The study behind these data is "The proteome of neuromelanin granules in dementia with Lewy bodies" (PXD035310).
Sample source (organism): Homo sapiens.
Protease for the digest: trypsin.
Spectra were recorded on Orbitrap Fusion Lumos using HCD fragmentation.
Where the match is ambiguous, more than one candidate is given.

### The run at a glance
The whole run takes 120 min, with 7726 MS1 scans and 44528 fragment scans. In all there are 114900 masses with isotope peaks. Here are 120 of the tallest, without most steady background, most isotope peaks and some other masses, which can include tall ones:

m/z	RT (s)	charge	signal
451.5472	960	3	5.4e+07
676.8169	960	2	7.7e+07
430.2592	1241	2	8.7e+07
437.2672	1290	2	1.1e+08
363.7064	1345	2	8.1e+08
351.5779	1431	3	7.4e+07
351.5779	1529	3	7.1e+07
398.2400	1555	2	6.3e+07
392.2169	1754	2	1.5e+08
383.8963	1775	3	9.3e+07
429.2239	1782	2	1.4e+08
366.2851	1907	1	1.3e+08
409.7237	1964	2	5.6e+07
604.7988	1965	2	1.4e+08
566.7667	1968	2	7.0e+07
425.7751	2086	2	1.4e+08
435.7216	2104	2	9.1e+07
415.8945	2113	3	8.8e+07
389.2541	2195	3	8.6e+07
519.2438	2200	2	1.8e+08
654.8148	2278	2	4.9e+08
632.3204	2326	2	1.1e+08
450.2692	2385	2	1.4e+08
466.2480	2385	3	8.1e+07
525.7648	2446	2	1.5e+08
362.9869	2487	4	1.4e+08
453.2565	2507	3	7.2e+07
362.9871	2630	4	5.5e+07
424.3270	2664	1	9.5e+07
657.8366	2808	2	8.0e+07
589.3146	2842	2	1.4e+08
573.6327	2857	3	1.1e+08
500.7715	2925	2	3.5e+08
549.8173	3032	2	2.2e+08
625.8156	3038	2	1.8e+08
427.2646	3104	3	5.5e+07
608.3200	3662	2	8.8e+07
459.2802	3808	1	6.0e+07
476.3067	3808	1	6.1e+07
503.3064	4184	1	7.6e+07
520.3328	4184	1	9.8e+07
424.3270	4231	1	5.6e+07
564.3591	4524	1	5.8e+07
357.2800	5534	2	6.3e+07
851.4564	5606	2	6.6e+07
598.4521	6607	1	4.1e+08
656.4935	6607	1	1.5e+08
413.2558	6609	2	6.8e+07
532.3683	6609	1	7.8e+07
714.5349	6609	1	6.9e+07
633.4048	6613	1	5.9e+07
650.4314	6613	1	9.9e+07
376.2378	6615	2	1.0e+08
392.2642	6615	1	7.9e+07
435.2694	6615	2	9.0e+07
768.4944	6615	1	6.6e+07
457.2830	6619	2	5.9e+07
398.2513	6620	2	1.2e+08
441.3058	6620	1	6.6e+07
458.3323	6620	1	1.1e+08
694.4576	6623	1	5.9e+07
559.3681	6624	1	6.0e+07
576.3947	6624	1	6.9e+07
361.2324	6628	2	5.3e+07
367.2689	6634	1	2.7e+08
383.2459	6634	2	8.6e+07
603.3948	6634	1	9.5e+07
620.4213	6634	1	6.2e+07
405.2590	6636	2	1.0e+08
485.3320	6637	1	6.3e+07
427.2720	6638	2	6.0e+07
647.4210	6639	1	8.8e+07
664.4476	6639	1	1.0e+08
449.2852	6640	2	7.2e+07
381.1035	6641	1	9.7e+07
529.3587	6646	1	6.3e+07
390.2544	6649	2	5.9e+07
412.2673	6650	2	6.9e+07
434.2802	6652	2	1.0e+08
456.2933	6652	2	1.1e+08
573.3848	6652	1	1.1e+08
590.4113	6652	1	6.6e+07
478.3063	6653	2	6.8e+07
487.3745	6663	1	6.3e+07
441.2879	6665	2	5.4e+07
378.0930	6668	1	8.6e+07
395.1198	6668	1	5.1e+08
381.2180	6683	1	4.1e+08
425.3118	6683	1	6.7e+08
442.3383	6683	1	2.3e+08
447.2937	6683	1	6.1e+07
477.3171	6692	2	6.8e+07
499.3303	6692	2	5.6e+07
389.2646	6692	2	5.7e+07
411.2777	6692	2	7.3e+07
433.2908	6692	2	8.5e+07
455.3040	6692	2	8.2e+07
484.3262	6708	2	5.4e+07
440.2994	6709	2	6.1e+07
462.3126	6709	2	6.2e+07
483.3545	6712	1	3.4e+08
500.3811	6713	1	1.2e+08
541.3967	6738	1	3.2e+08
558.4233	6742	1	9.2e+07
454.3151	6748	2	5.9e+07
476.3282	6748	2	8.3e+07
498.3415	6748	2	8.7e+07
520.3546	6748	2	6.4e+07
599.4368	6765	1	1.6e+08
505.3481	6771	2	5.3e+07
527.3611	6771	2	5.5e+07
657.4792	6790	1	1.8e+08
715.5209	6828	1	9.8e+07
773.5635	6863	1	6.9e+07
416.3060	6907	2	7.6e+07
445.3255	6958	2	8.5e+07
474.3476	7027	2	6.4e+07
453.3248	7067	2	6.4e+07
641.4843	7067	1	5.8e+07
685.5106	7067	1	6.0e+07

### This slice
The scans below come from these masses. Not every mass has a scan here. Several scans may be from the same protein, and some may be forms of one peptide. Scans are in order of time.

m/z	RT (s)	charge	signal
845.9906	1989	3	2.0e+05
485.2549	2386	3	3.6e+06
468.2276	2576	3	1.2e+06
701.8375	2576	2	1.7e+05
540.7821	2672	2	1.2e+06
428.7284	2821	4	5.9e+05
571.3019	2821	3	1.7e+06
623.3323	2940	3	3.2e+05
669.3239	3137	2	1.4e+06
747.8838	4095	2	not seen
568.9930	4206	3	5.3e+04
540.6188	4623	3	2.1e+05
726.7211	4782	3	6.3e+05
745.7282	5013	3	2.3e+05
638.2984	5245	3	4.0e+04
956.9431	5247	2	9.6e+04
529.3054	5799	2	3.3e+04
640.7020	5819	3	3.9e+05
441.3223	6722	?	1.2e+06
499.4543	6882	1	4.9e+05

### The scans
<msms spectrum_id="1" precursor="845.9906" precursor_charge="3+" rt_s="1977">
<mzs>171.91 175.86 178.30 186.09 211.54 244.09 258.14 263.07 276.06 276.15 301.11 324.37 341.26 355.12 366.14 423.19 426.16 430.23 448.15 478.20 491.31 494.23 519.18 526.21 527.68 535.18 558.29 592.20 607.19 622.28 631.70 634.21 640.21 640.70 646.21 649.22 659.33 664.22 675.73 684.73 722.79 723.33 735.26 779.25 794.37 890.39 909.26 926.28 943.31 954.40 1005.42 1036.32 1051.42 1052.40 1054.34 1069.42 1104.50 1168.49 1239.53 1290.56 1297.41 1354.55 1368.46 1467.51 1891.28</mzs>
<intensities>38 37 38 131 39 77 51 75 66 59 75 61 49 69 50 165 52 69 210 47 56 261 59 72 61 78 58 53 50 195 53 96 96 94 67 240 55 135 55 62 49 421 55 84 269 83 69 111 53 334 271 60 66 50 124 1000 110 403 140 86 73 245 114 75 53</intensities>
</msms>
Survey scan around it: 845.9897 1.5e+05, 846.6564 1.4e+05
Fragment assignments: 186.09 b(2), 244.09 QD internal, 258.14 y(2)-H2O, 276.06 DC[Carbamidomethyl] internal, 276.15 y(2), 301.11 b(3), 423.19 y(3), 430.23 y(4)-CH4SO, 448.15 DC[Carbamidomethyl]AT internal, 494.23 y(4), 519.18 b(5), 526.21 y(9)-H2O^2, 535.18 DM[Dioxidation]QQ internal, 558.29 y(5)-CH4SO, 622.28 y(5), 659.33 y(6)-CH4SO, 723.33 y(6), 794.37 y(7), 890.39 y(8)-CH4SO, 926.28 b(8), 954.40 y(8), 1005.42 y(9)-CH4SO, 1036.32 b(9)-H2O, 1052.40 y(9)-NH3, 1054.34 b(9), 1069.42 y(9), 1168.49 y(10), 1239.53 y(11), 1290.56 y(12)-CH4SO, 1297.41 b(11), 1354.55 y(12), 1368.46 b(12), 1467.51 b(13)
Peptide candidates:
#1 NADMSEDM[Dioxidation]QQDAVDC[Carbamidomethyl]ATQAM[Oxidation]EK - 75%
#2 NADM[Dioxidation]SEDMQQDAVDC[Carbamidomethyl]ATQAM[Oxidation]EK - 10%
Protein: Dynein light chain 2, cytoplasmic (DYNLL2, Q96FJ2)

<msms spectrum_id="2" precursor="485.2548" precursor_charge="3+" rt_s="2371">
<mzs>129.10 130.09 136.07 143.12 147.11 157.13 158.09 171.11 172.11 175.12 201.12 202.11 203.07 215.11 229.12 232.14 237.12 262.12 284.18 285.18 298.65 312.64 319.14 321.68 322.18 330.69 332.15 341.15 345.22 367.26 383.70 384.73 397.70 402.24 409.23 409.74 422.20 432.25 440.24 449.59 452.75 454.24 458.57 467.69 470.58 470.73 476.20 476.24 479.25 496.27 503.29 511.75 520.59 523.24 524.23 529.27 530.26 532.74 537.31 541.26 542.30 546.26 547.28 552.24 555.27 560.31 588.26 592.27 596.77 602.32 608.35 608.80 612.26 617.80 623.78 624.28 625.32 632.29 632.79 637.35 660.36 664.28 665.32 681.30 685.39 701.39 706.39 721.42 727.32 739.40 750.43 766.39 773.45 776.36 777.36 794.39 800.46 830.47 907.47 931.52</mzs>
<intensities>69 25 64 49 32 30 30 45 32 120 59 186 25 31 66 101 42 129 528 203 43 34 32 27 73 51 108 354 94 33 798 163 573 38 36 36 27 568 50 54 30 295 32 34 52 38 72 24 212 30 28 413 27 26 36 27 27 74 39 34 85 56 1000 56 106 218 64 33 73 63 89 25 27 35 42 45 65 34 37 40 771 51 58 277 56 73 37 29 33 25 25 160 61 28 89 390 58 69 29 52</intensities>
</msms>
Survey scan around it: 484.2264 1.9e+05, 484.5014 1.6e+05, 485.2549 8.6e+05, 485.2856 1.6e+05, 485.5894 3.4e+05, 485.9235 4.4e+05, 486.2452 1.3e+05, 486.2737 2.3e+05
Fragment assignments: 129.10 y(1)-H2O, 130.09 y(1)-NH3, 147.11 y(1), 321.68 b(6)-H2O^2, 330.69 b(6)^2, 397.70 y(7)^2, 454.24 y(8)^2, 479.25 parent-H2O^3, 530.26 b(5)-NH3, 547.28 b(5), 660.36 b(6), 776.36 y(7)-H2O, 777.36 y(7)-NH3, 794.39 y(7), 907.47 y(8)
Peptide candidates:
#1 LM[Oxidation]KSAIGEGM[Oxidation]TRK - 40%
Protein: V-type proton ATPase subunit B, brain isoform (ATP6V1B2, P21281) (or a close relative), if the peptide is right

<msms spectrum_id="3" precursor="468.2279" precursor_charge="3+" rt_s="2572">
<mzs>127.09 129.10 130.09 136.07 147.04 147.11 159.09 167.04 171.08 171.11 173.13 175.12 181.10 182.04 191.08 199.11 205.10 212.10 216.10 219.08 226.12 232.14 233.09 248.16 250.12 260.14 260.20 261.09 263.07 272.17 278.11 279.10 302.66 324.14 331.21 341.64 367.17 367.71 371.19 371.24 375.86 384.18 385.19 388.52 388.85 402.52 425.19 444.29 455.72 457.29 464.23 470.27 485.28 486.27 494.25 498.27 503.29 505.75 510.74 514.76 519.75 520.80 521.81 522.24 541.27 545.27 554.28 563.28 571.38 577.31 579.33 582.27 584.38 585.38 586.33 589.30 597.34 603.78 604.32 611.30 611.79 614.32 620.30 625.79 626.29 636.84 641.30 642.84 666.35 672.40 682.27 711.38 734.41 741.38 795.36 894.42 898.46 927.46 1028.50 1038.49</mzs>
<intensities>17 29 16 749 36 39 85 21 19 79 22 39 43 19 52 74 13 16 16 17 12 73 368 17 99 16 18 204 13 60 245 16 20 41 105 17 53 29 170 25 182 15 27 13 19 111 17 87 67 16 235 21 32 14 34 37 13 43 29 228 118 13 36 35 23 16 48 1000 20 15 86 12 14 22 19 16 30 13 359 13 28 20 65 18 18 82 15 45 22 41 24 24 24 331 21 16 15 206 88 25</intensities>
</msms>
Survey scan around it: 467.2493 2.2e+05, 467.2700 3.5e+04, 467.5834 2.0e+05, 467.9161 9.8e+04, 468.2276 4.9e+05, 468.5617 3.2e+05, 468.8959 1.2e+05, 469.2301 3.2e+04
Fragment assignments: 136.07 immonium Y, 159.09 immonium W, 171.11 PT-CO internal, 175.12 y(1), 181.10 PT-H2O internal, 199.11 PT internal, 212.10 NP internal, 232.14 y(2), 250.12 a(2), 261.09 b(2)-NH3, 278.11 b(2), 302.66 y(5)^2, 324.14 WH internal, 331.21 y(3), 367.17 PTW-H2O internal, 371.19 y(6)^2, 375.86 y(9)^3, 385.19 PTW internal, 425.19 TWH internal, 444.29 y(4), 455.72 y(7)-NH3^2, 464.23 y(7)^2, 505.75 y(8)-H2O^2, 514.76 y(8)^2, 522.24 PTWH internal, 554.28 y(9)-H2O^2, 563.28 y(9)^2, 604.32 y(5), 611.30 y(10)-H2O^2, 611.79 y(10)-NH3^2, 620.30 y(10)^2, 682.27 PTWHC[Carbamidomethyl] internal, 741.38 y(6), 795.36 PTWHC[Carbamidomethyl]I internal, 927.46 y(7), 1028.50 y(8)
Peptide candidates:
#1 YNPTWHC[Carbamidomethyl]IVGR - 99%
Protein: Dynein light chain 2, cytoplasmic (DYNLL2, Q96FJ2) (or a close relative)

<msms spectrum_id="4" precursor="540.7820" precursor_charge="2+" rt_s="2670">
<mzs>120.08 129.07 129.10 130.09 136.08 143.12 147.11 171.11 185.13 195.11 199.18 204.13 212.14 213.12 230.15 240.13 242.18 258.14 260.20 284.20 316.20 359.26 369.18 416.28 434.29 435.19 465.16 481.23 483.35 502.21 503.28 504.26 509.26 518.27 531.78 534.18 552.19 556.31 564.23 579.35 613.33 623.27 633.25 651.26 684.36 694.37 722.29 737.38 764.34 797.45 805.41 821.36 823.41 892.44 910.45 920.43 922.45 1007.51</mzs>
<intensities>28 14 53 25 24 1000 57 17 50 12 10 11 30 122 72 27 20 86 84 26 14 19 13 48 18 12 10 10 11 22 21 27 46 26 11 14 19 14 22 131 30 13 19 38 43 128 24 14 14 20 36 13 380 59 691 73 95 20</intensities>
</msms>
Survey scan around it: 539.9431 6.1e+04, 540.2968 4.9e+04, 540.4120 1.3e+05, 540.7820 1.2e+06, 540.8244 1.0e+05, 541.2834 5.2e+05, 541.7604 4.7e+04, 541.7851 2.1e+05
Fragment assignments: 129.10 y(1)-H2O, 130.09 y(1)-NH3, 136.08 immonium Y, 143.12 a(1), 147.11 y(1), 171.11 b(1), 230.15 a(2), 240.13 b(2)-H2O, 242.18 y(2)-H2O, 258.14 b(2), 260.20 y(2), 359.26 y(3), 369.18 b(3)-H2O, 416.28 y(4), 435.19 DYGV internal, 465.16 EDYG internal, 502.21 b(4), 531.78 parent-H2O^2, 579.35 y(5), 694.37 y(6), 722.29 b(6), 805.41 y(7)-H2O, 821.36 b(7), 823.41 y(7), 892.44 y(8)-H2O, 910.45 y(8)
Peptide candidates:
#1 [Carbamidomethyl]-LSEDYGVLK - 75%
Protein: Peroxiredoxin-2 (PRDX2, P32119), if the peptide is right

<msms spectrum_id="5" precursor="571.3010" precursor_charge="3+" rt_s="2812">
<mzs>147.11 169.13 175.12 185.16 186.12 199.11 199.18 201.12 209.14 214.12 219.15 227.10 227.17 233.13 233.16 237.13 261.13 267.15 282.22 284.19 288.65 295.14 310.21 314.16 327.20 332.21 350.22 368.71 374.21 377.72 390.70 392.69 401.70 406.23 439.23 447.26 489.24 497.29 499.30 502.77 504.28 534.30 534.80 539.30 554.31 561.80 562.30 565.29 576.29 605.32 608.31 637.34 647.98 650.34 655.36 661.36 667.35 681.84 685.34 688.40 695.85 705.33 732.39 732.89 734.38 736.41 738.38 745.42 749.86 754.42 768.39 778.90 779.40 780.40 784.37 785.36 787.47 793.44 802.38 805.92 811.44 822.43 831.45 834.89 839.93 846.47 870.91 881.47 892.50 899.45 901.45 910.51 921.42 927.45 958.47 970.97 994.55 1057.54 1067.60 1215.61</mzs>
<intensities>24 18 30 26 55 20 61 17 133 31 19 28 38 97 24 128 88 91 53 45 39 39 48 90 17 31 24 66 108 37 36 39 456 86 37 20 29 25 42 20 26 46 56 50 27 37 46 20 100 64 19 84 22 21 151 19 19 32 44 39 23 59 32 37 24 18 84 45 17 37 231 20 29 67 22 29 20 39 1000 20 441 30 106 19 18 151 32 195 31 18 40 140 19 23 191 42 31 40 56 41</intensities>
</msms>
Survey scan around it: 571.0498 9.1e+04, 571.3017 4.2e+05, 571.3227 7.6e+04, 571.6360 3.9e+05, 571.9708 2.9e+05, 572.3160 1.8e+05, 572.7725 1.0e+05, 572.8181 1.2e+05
Fragment assignments: 175.12 y(1), 199.11 PE-CO internal, 201.12 TV internal, 209.14 a(2), 227.10 PE internal, 237.13 b(2), 288.65 y(4)^2, 332.21 b(3)-H2O, 350.22 b(3), 368.71 b(7)-H2O^2, 377.72 b(7)^2, 392.69 y(6)-H2O^2, 401.70 y(6)^2, 406.23 b(8)^2, 439.23 y(3), 497.29 b(4), 554.31 b(5), 565.29 parent-H2O^3, 576.29 y(4), 608.31 y(11)^2, 655.36 b(6), 681.84 y(12)^2, 705.33 y(5), 736.41 b(7)-H2O, 738.38 y(13)^2, 754.42 b(7), 779.40 y(14)-NH3^2, 784.37 y(6)-H2O, 785.36 y(6)-NH3, 793.44 b(8)-H2O, 802.38 y(6), 811.44 b(8), 892.50 b(9)-H2O, 901.45 y(7), 910.51 b(9), 958.47 y(8), 1057.54 y(9), 1215.61 y(11)
Peptide candidates:
#1 HVLFGTVGVPEHTYR - 99%
Protein: Thy-1 membrane glycoprotein (THY1, P04216)

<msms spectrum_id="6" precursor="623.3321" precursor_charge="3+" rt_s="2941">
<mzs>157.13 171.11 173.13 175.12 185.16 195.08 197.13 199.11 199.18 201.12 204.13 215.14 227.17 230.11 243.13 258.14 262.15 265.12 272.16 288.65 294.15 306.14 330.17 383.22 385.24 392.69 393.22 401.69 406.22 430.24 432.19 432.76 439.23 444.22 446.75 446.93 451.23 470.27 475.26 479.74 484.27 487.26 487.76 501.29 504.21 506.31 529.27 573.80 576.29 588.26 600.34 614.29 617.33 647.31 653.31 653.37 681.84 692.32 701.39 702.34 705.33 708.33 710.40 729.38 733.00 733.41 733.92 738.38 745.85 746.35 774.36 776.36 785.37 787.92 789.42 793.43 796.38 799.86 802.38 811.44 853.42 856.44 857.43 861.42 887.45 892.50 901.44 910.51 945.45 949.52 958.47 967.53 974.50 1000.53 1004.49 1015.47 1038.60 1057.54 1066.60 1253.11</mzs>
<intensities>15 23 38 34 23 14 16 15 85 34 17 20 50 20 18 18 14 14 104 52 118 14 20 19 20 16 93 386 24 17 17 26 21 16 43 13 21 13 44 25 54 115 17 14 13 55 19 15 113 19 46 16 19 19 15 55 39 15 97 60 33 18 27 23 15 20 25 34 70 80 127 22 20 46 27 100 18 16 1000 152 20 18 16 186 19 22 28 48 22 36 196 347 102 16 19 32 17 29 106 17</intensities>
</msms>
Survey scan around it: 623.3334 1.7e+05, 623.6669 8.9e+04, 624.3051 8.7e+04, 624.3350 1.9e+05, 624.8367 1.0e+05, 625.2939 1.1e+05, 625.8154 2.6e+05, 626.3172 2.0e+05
Against scan 5, the neutral mass is about 156.09 Da heavier. The peaks in common include scan 5's y(5), y(6), y(6)^2, y(7), y(8), y(9), y(12)^2 and y(13)^2. Shifted by that mass: that scan's b(2) to 393.22 (b(3) here), b(3) to 506.31 (b(4) here), b(4) to 653.37 (b(5) here), b(5) to 710.40 (b(6) here), b(6) to 811.44 (b(7) here).
Fragment assignments: 173.13 TV-CO internal, 175.12 y(1), 197.13 VP internal, 201.12 TV internal, 258.14 GTV internal, 265.12 TY internal, 288.65 y(4)^2, 294.15 b(2), 306.14 FGT internal, 392.69 y(6)-H2O^2, 393.22 b(3), 401.69 y(6)^2, 406.22 b(7)^2, 439.23 y(3), 446.75 b(8)-H2O^2, 451.23 y(7)^2, 475.26 b(9)-H2O^2, 479.74 y(8)^2, 484.27 b(9)^2, 506.31 b(4), 529.27 y(9)^2, 576.29 y(4), 617.33 parent-H2O^3, 653.37 b(5), 681.84 y(12)^2, 705.33 y(5), 710.40 b(6), 729.38 y(13)-H2O^2, 738.38 y(13)^2, 787.92 y(14)^2, 793.43 b(7)-H2O, 802.38 y(6), 811.44 b(7), 856.44 y(15)^2, 892.50 b(8)-H2O, 901.44 y(7), 910.51 b(8), 949.52 b(9)-H2O, 958.47 y(8), 967.53 b(9), 1038.60 a(10), 1057.54 y(9), 1066.60 b(10)
Peptide candidates:
#1 K[Formyl]HVLFGTVGVPEHTYR - 75%
#2 [Formyl]-KHVLFGTVGVPEHTYR - 15%
Protein: Thy-1 membrane glycoprotein (THY1, P04216)

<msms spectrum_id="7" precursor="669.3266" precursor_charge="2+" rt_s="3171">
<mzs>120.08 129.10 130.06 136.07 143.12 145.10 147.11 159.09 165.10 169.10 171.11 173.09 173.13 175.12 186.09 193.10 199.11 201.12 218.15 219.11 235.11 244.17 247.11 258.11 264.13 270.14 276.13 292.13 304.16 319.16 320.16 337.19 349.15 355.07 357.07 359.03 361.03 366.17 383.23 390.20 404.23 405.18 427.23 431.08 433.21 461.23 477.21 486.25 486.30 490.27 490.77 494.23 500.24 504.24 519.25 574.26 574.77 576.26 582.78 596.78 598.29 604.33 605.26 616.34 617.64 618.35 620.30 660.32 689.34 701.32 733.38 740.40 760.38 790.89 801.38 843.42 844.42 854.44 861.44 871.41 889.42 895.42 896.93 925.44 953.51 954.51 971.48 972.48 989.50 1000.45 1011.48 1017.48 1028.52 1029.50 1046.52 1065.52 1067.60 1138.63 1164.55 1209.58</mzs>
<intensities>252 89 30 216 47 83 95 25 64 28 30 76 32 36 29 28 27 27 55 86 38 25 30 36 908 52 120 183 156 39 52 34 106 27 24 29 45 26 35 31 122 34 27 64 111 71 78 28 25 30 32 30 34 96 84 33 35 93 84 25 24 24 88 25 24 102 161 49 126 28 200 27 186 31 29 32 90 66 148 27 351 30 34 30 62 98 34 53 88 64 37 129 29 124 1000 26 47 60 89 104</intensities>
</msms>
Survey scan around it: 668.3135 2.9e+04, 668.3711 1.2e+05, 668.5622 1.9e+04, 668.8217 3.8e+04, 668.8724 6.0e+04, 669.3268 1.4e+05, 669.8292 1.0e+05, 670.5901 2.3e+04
Fragment assignments: 129.10 y(1)-H2O, 136.07 immonium Y, 147.11 y(1), 159.09 immonium W, 186.09 GQ internal, 201.12 y(2)-NH3, 218.15 y(2), 264.13 a(2), 292.13 b(2), 349.15 b(3), 404.23 y(3), 427.23 GQQL internal, 477.21 b(4), 486.25 y(8)-H2O^2, 519.25 y(4), 596.78 y(10)-NH3^2, 620.30 y(5), 660.32 parent-H2O^2, 701.32 b(6)-NH3, 733.38 y(6), 801.38 b(7)-H2O, 844.42 y(7)-NH3, 861.44 y(7), 971.48 y(8)-H2O, 972.48 y(8)-NH3, 989.50 y(8), 1028.52 y(9)-H2O, 1029.50 y(9)-NH3, 1046.52 y(9), 1209.58 y(10)
Peptide candidates:
#1 [Carbamidomethyl]-AYGQQLTDWAK - 70%
Protein: Protein kinase C and casein kinase substrate in neurons protein 1 (PACSIN1, Q9BY11), if the peptide is right

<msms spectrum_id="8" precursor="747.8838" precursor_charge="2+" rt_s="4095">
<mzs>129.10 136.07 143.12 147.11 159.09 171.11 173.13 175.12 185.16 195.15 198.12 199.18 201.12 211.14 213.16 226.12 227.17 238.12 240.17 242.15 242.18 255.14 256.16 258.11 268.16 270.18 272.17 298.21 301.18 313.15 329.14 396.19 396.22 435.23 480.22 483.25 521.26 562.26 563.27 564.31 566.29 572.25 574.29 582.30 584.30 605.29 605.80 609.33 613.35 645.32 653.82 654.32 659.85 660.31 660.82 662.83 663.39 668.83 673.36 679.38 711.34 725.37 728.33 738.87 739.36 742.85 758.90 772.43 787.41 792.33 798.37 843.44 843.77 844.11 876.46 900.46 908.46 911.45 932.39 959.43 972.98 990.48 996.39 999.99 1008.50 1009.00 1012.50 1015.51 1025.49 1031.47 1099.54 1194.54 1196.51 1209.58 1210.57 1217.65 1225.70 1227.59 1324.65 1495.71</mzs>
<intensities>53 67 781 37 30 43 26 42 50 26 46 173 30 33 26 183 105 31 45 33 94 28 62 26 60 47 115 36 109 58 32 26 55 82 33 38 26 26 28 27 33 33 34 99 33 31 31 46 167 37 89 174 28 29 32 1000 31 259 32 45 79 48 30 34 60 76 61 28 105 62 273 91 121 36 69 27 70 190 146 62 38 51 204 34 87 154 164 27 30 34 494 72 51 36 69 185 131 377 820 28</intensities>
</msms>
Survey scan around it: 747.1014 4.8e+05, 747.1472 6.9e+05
Fragment assignments: 136.07 immonium Y, 143.12 a(1), 171.11 b(1), 173.13 LS-CO internal, 175.12 y(1), 198.12 PQ-CO internal, 201.12 LS internal, 226.12 PQ internal, 240.17 a(2), 255.14 y(2)-NH3, 268.16 b(2), 272.17 y(2), 313.15 PQS internal, 396.22 b(3), 435.23 y(3), 483.25 b(4), 566.29 b(5)-H2O, 582.30 y(4), 584.30 b(5), 605.29 y(10)-H2O^2, 605.80 y(10)-H2O^2 iso1, 653.82 y(11)-H2O^2, 654.32 y(11)-NH3^2, 662.83 y(11)^2, 679.38 b(6)-H2O, 711.34 y(5), 738.87 parent-H2O^2, 739.36 parent-NH3^2, 798.37 y(6), 911.45 y(7), 1012.50 y(8), 1099.54 y(9), 1209.58 y(10)-H2O, 1210.57 y(10)-NH3, 1227.59 y(10), 1324.65 y(11)
Peptide candidates:
#1 [Carbamidomethyl]-IPQSTLSEFYPR - 80%
Protein: V-type proton ATPase subunit B, brain isoform (ATP6V1B2, P21281), if the peptide is right

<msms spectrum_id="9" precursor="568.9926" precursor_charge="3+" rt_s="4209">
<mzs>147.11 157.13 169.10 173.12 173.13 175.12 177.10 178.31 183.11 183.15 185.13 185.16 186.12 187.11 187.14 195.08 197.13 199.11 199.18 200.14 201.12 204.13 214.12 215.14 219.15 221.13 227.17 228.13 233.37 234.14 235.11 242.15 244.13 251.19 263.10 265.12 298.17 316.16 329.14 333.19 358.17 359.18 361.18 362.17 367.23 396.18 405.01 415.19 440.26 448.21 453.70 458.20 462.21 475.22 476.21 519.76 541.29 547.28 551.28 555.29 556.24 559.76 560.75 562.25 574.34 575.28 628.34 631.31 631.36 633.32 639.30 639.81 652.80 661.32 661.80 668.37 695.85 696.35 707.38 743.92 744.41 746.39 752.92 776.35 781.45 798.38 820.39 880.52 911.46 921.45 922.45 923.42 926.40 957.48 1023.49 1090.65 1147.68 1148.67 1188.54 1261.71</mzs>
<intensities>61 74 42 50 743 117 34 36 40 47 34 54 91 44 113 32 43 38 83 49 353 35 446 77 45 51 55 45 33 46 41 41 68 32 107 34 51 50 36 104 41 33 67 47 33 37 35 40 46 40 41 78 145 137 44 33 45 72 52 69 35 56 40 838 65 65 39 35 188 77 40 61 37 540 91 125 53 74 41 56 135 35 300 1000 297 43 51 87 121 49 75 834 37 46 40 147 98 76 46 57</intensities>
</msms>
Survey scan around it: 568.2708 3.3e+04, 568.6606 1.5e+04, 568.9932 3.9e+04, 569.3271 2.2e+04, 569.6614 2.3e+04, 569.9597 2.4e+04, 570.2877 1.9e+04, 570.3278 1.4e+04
Fragment assignments: 173.13 a(2), 183.11 b(2)-H2O, 186.12 y(1)-H2O, 187.11 y(1)-NH3, 201.12 b(2), 204.13 y(1), 244.13 VSG internal, 358.17 SGVN internal, 367.23 GPLV internal, 440.26 y(3), 555.29 y(4), 574.34 y(10)^2, 631.36 y(11)^2, 668.37 y(5), 743.92 y(14)-H2O^2, 744.41 y(14)-NH3^2, 752.92 y(14)^2, 781.45 y(6), 880.52 y(7), 1090.65 y(9), 1147.68 y(10), 1261.71 y(11)
Peptide candidates:
#1 TVSGVNGPLVILDHVK[Carbamidomethyl] - 45%
#2 TVSGVNGPLVILDH[Carbamidomethyl]VK - 25%
Protein: V-type proton ATPase subunit B, brain isoform (ATP6V1B2, P21281), if the peptide is right

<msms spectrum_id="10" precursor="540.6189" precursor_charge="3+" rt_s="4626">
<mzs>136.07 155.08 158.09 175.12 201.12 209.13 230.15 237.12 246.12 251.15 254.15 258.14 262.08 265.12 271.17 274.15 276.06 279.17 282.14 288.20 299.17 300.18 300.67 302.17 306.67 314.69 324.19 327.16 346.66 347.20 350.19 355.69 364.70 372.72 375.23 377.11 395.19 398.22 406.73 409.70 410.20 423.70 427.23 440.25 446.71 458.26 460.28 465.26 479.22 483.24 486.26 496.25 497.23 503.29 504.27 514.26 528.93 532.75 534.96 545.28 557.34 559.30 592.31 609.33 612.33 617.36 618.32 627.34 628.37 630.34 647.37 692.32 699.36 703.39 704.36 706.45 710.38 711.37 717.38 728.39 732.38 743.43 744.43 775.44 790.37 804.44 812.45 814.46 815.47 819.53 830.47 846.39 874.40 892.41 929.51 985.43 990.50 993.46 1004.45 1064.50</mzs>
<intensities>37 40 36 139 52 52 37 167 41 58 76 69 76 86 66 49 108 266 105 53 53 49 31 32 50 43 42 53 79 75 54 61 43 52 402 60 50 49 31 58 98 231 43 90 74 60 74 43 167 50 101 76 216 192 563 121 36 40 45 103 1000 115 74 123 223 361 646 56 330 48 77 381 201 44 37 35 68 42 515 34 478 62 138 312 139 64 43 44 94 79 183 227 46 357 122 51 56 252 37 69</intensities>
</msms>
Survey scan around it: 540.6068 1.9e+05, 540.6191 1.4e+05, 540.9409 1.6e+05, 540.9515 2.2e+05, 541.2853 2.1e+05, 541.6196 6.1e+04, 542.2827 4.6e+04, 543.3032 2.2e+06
Fragment assignments: 158.09 y(1)-NH3, 175.12 y(1), 230.15 a(2), 258.14 b(2), 271.17 y(2)-NH3, 288.20 y(2), 302.17 TSL internal, 327.16 b(3)-H2O, 375.23 y(3), 440.25 b(4)-H2O, 458.26 b(4), 486.26 y(4)-NH3, 503.29 y(4), 559.30 b(5), 612.33 b(6)-H2O, 618.32 y(5), 630.34 b(6), 717.38 y(6), 790.37 b(7), 830.47 y(7), 990.50 y(8)
Peptide candidates:
#1 [Carbamidomethyl]-VTSLTAC[Carbamidomethyl]LVDQSLR - 70%
Protein: Thy-1 membrane glycoprotein (THY1, P04216), if the peptide is right

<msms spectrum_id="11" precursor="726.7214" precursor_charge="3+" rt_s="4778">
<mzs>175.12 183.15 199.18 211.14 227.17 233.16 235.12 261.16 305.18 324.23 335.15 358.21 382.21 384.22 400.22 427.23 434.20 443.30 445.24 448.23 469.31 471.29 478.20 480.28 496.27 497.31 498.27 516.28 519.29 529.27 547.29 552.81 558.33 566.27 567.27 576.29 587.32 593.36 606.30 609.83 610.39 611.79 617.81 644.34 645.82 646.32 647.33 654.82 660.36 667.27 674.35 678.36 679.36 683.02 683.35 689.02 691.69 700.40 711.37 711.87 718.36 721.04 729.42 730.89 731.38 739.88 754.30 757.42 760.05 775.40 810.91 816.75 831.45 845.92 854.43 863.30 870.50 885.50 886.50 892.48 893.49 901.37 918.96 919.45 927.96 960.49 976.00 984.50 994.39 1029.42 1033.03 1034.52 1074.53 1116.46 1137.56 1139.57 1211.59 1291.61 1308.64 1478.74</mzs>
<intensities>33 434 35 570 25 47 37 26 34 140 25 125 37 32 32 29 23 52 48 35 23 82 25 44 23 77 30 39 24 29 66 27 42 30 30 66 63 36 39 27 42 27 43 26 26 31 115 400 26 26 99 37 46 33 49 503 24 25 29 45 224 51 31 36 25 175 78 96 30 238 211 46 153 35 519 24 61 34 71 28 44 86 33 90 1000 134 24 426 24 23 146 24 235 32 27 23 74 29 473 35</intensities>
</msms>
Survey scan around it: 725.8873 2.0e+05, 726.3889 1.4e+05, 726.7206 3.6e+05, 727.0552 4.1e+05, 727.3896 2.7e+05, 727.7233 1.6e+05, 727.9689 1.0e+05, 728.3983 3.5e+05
Fragment assignments: 175.12 y(1), 183.15 a(2), 211.14 b(2), 233.16 IF-CO internal, 235.12 PH internal, 261.16 IF internal, 324.23 b(3), 335.15 y(2), 358.21 PIF internal, 384.22 IAAQ internal, 443.30 a(4), 445.24 PIFS internal, 448.23 y(3), 471.29 b(4), 478.20 PHNE internal, 516.28 PIFSA internal, 552.81 b(11)^2, 558.33 b(5), 576.29 y(4), 587.32 PIFSAA internal, 606.30 y(10)^2, 609.83 b(12)^2, 645.82 y(11)-H2O^2, 646.32 y(11)-NH3^2, 647.33 y(5), 654.82 y(11)^2, 674.35 b(13)^2, 689.02 y(19)^3, 700.40 b(7), 711.37 y(12)^2, 711.87 y(12)^2 iso1, 718.36 y(6), 721.04 parent-NH3^3, 729.42 a(8), 730.89 b(14)^2, 739.88 y(13)^2, 757.42 b(8), 775.40 y(14)^2, 810.91 y(15)^2, 831.45 y(7), 845.92 y(16)-NH3^2, 854.43 y(16)^2, 870.50 b(9), 918.96 y(17)-H2O^2, 919.45 y(17)-NH3^2, 927.96 y(17)^2, 960.49 y(8), 976.00 y(18)-NH3^2, 984.50 y(18)^2, 1033.03 y(19)^2, 1074.53 y(9), 1211.59 y(10), 1291.61 y(11)-NH3, 1308.64 y(11), 1478.74 y(13)
Peptide candidates:
#1 IPIFSAAGLPHNEIAAQIC[Carbamidomethyl]R - 99%
Protein: V-type proton ATPase subunit B, brain isoform (ATP6V1B2, P21281) (or a close relative)

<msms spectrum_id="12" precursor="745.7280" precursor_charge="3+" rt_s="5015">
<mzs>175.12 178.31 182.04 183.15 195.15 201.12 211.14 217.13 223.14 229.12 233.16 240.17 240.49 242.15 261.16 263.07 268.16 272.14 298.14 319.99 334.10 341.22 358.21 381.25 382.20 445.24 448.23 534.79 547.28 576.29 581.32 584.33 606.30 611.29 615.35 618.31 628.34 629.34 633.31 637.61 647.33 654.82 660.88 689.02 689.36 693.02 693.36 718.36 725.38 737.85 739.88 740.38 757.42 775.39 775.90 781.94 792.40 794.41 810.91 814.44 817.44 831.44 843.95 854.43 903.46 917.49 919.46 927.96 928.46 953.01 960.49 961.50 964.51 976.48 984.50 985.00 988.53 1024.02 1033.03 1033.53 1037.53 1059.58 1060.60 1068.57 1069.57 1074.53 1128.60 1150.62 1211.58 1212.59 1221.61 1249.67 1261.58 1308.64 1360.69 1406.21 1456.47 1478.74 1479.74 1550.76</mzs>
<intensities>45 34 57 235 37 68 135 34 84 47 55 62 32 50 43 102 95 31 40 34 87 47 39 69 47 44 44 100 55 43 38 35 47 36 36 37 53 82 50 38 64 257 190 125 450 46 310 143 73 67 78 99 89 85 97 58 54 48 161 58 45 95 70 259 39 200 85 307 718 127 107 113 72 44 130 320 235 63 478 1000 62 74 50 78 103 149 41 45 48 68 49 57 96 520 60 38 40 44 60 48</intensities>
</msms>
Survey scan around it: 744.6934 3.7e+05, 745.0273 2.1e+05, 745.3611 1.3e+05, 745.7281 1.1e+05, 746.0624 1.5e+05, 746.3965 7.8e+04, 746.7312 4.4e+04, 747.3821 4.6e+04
Against scan 11, the neutral mass is about 57.02 Da heavier. The peaks in common include that scan's y(13)^2, y(14)^2, y(15)^2, y(16)^2, y(17)^2, y(18)^2, y(19)^2 and y(19)^3. Shifted by that mass: that scan's b(2) to 268.16, b(3) to 381.25, b(5) to 615.35, b(7) to 757.42, b(8) to 814.44.
Fragment assignments: 175.12 y(1), 240.17 a(2), 242.15 AGL internal, 268.16 b(2), 358.21 PIF internal, 381.25 b(3), 445.24 PIFS internal, 448.23 y(3), 576.29 y(4), 581.32 b(11)^2, 606.30 y(10)^2, 615.35 b(5), 629.34 b(12)-H2O^2, 647.33 y(5), 654.82 y(11)^2, 689.02 y(19)^3, 718.36 y(6), 739.88 y(13)^2, 740.38 y(13)^2 iso1, 757.42 b(7), 775.39 y(14)^2, 775.90 y(14)^2 iso1, 810.91 y(15)^2, 814.44 b(8), 831.44 y(7), 854.43 y(16)^2, 927.96 y(17)^2, 960.49 y(8), 961.50 y(8) iso1, 984.50 y(18)^2, 1024.02 y(19)-H2O^2, 1033.03 y(19)^2, 1033.53 y(19)^2 iso1, 1074.53 y(9), 1211.58 y(10), 1212.59 y(10) iso1, 1308.64 y(11), 1478.74 y(13), 1479.74 y(13) iso1
Peptide candidates:
#1 [Carbamidomethyl]-IPIFSAAGLPHNEIAAQIC[Carbamidomethyl]R - 85%
Protein: V-type proton ATPase subunit B, brain isoform (ATP6V1B2, P21281) (or a close relative)

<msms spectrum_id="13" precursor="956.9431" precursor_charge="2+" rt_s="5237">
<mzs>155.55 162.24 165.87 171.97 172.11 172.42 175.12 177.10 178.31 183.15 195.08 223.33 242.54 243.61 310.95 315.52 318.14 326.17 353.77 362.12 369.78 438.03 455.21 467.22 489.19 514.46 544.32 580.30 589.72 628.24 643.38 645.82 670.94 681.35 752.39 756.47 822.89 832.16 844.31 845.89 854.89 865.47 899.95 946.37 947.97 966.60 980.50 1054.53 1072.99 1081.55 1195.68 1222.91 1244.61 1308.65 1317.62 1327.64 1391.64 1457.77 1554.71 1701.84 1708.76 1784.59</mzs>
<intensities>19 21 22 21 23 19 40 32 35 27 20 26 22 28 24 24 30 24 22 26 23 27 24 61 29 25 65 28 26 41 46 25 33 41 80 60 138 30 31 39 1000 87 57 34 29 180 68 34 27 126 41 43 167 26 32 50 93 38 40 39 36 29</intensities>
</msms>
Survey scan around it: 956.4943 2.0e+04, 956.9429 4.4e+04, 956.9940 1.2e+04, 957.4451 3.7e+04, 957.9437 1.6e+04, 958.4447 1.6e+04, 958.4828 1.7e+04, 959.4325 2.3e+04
Fragment assignments: 175.12 y(1), 177.10 a(2), 318.14 PGY internal, 467.22 y(3), 580.30 y(4), 628.24 PGYM[Oxidation]Y internal, 681.35 y(5), 752.39 y(6), 822.89 y(14)-CH4SO^2, 845.89 y(14)-H2O^2, 854.89 y(14)^2, 865.47 y(7), 980.50 y(8), 1081.55 y(9), 1244.61 y(10), 1327.64 y(11)-CH4SO, 1391.64 y(11), 1554.71 y(12), 1708.76 y(14)
Peptide candidates:
#1 GFPGYM[Oxidation]YTDLATIYER - 99%
Protein: V-type proton ATPase subunit B, brain isoform (ATP6V1B2, P21281) (or a close relative)

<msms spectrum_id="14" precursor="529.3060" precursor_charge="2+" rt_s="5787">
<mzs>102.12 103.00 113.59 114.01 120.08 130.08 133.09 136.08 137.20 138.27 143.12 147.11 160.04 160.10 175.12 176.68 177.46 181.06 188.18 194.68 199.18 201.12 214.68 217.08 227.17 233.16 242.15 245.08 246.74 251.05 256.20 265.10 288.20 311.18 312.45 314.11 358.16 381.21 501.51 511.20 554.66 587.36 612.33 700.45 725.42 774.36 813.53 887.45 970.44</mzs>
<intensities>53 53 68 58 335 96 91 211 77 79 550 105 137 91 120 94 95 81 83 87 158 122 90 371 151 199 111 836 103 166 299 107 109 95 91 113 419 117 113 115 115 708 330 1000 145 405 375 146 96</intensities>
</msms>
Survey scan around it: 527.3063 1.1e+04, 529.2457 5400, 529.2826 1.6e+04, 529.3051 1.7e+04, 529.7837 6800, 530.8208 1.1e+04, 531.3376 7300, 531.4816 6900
Fragment assignments: 175.12 y(1), 199.18 II-CO internal, 217.08 a(2), 227.17 II internal, 245.08 b(2), 288.20 y(2), 358.16 b(3), 587.36 y(4), 700.45 y(5), 813.53 y(6)
Peptide candidates:
#1 DEIIWLLR - 99%
Protein: Nck-associated protein 1 (NCKAP1, Q9Y2A7)

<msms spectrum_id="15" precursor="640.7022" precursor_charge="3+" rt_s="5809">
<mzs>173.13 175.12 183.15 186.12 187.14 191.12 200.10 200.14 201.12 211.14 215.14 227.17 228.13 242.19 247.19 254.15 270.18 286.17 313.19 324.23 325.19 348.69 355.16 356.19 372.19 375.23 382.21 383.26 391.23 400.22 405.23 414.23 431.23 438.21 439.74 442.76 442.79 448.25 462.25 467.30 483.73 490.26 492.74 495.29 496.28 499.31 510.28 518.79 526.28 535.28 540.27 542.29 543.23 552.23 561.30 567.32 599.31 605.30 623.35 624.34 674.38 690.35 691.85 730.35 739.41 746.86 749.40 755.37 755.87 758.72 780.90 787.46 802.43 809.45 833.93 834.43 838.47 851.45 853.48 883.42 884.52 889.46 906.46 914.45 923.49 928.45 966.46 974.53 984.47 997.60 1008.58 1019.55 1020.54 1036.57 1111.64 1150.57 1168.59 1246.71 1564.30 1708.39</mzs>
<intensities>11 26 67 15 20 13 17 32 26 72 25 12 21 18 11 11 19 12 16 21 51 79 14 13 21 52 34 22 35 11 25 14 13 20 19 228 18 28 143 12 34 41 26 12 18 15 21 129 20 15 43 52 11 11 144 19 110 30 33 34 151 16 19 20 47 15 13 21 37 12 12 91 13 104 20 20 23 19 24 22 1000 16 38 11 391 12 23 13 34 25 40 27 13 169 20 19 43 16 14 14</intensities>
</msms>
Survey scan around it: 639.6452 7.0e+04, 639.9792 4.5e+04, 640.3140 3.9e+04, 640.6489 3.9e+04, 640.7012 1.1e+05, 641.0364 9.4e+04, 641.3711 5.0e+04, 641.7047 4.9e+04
Fragment assignments: 173.13 VT-CO internal, 175.12 y(1), 183.15 PL-CO internal, 200.14 LN-CO internal, 201.12 VT internal, 211.14 PL internal, 227.17 LL internal, 228.13 LN internal, 324.23 IPL internal, 325.19 PLN internal, 348.69 b(7)^2, 355.16 b(3)-NH3, 372.19 b(3), 375.23 y(3), 382.21 GPLN internal, 405.23 b(8)^2, 442.76 y(8)^2, 462.25 b(9)^2, 490.26 y(4), 499.31 y(9)^2, 518.79 b(10)^2, 542.29 b(5), 561.30 y(5), 567.32 b(11)^2, 599.31 b(6), 674.38 y(6), 787.46 y(7), 809.45 b(8), 884.52 y(8), 906.46 b(9)-NH3, 923.49 b(9), 997.60 y(9), 1008.58 a(10), 1019.55 b(10)-NH3, 1036.57 b(10), 1111.64 y(10), 1246.71 b(12)
Peptide candidates:
#1 K[Carbamidomethyl]EGGLGPLNIPLLADVTR - 55%
#2 [Carbamidomethyl]-KEGGLGPLNIPLLADVTR - 20%
#3 KE[Carbamidomethyl]GGLGPLNIPLLADVTR - 5%
Protein: Peroxiredoxin-2 (PRDX2, P32119)

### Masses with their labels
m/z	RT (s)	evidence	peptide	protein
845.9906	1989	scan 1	NADMSEDM[Dioxidation]QQDAVDC[Carbamidomethyl]ATQAM[Oxidation]EK (site uncertain)	DYNLL2
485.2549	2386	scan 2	LM[Oxidation]KSAIGEGM[Oxidation]TRK (only a guess)	ATP6V1B2 (or a close relative), if the peptide is right
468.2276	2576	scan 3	YNPTWHC[Carbamidomethyl]IVGR	DYNLL2 (or a close relative)
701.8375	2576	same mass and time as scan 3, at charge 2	YNPTWHC[Carbamidomethyl]IVGR	DYNLL2 (or a close relative)
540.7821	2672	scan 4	[Carbamidomethyl]-LSEDYGVLK (uncertain)	PRDX2, if the peptide is right
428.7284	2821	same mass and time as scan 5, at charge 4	HVLFGTVGVPEHTYR	THY1
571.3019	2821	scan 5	HVLFGTVGVPEHTYR	THY1
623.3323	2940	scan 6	K[Formyl]HVLFGTVGVPEHTYR (site uncertain)	THY1
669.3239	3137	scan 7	[Carbamidomethyl]-AYGQQLTDWAK (uncertain)	PACSIN1, if the peptide is right
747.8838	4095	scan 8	[Carbamidomethyl]-IPQSTLSEFYPR (uncertain)	ATP6V1B2, if the peptide is right
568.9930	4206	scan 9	TVSGVNGPLVILDHVK[Carbamidomethyl] (only a guess)	ATP6V1B2, if the peptide is right
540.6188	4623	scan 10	[Carbamidomethyl]-VTSLTAC[Carbamidomethyl]LVDQSLR (uncertain)	THY1, if the peptide is right
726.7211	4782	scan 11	IPIFSAAGLPHNEIAAQIC[Carbamidomethyl]R	ATP6V1B2 (or a close relative)
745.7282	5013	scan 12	[Carbamidomethyl]-IPIFSAAGLPHNEIAAQIC[Carbamidomethyl]R	ATP6V1B2 (or a close relative)
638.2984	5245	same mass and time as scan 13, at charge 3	GFPGYM[Oxidation]YTDLATIYER	ATP6V1B2 (or a close relative)
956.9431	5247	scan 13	GFPGYM[Oxidation]YTDLATIYER	ATP6V1B2 (or a close relative)
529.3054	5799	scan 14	DEIIWLLR	NCKAP1
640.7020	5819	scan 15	K[Carbamidomethyl]EGGLGPLNIPLLADVTR (site uncertain)	PRDX2
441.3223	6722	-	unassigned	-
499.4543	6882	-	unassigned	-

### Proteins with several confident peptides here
- Scans 1 and 3: 2 peptides of Dynein light chain 2, cytoplasmic (DYNLL2, Q96FJ2). These scans cover residues 10-31 and 50-60 of its 89 residues. 1 of the peptides could also come from a close relative.
- Scans 5 and 6: 2 peptides of Thy-1 membrane glycoprotein (THY1, P04216). These scans cover residues 60-75 of its 161 residues. Scan 10 may belong here too.
- Scans 11, 12 and 13: 2 peptides of V-type proton ATPase subunit B, brain isoform (ATP6V1B2, P21281). These scans cover residues 189-208 and 322-337 of its 511 residues. Each could also come from a close relative. Scans 2, 8 and 9 may belong here too.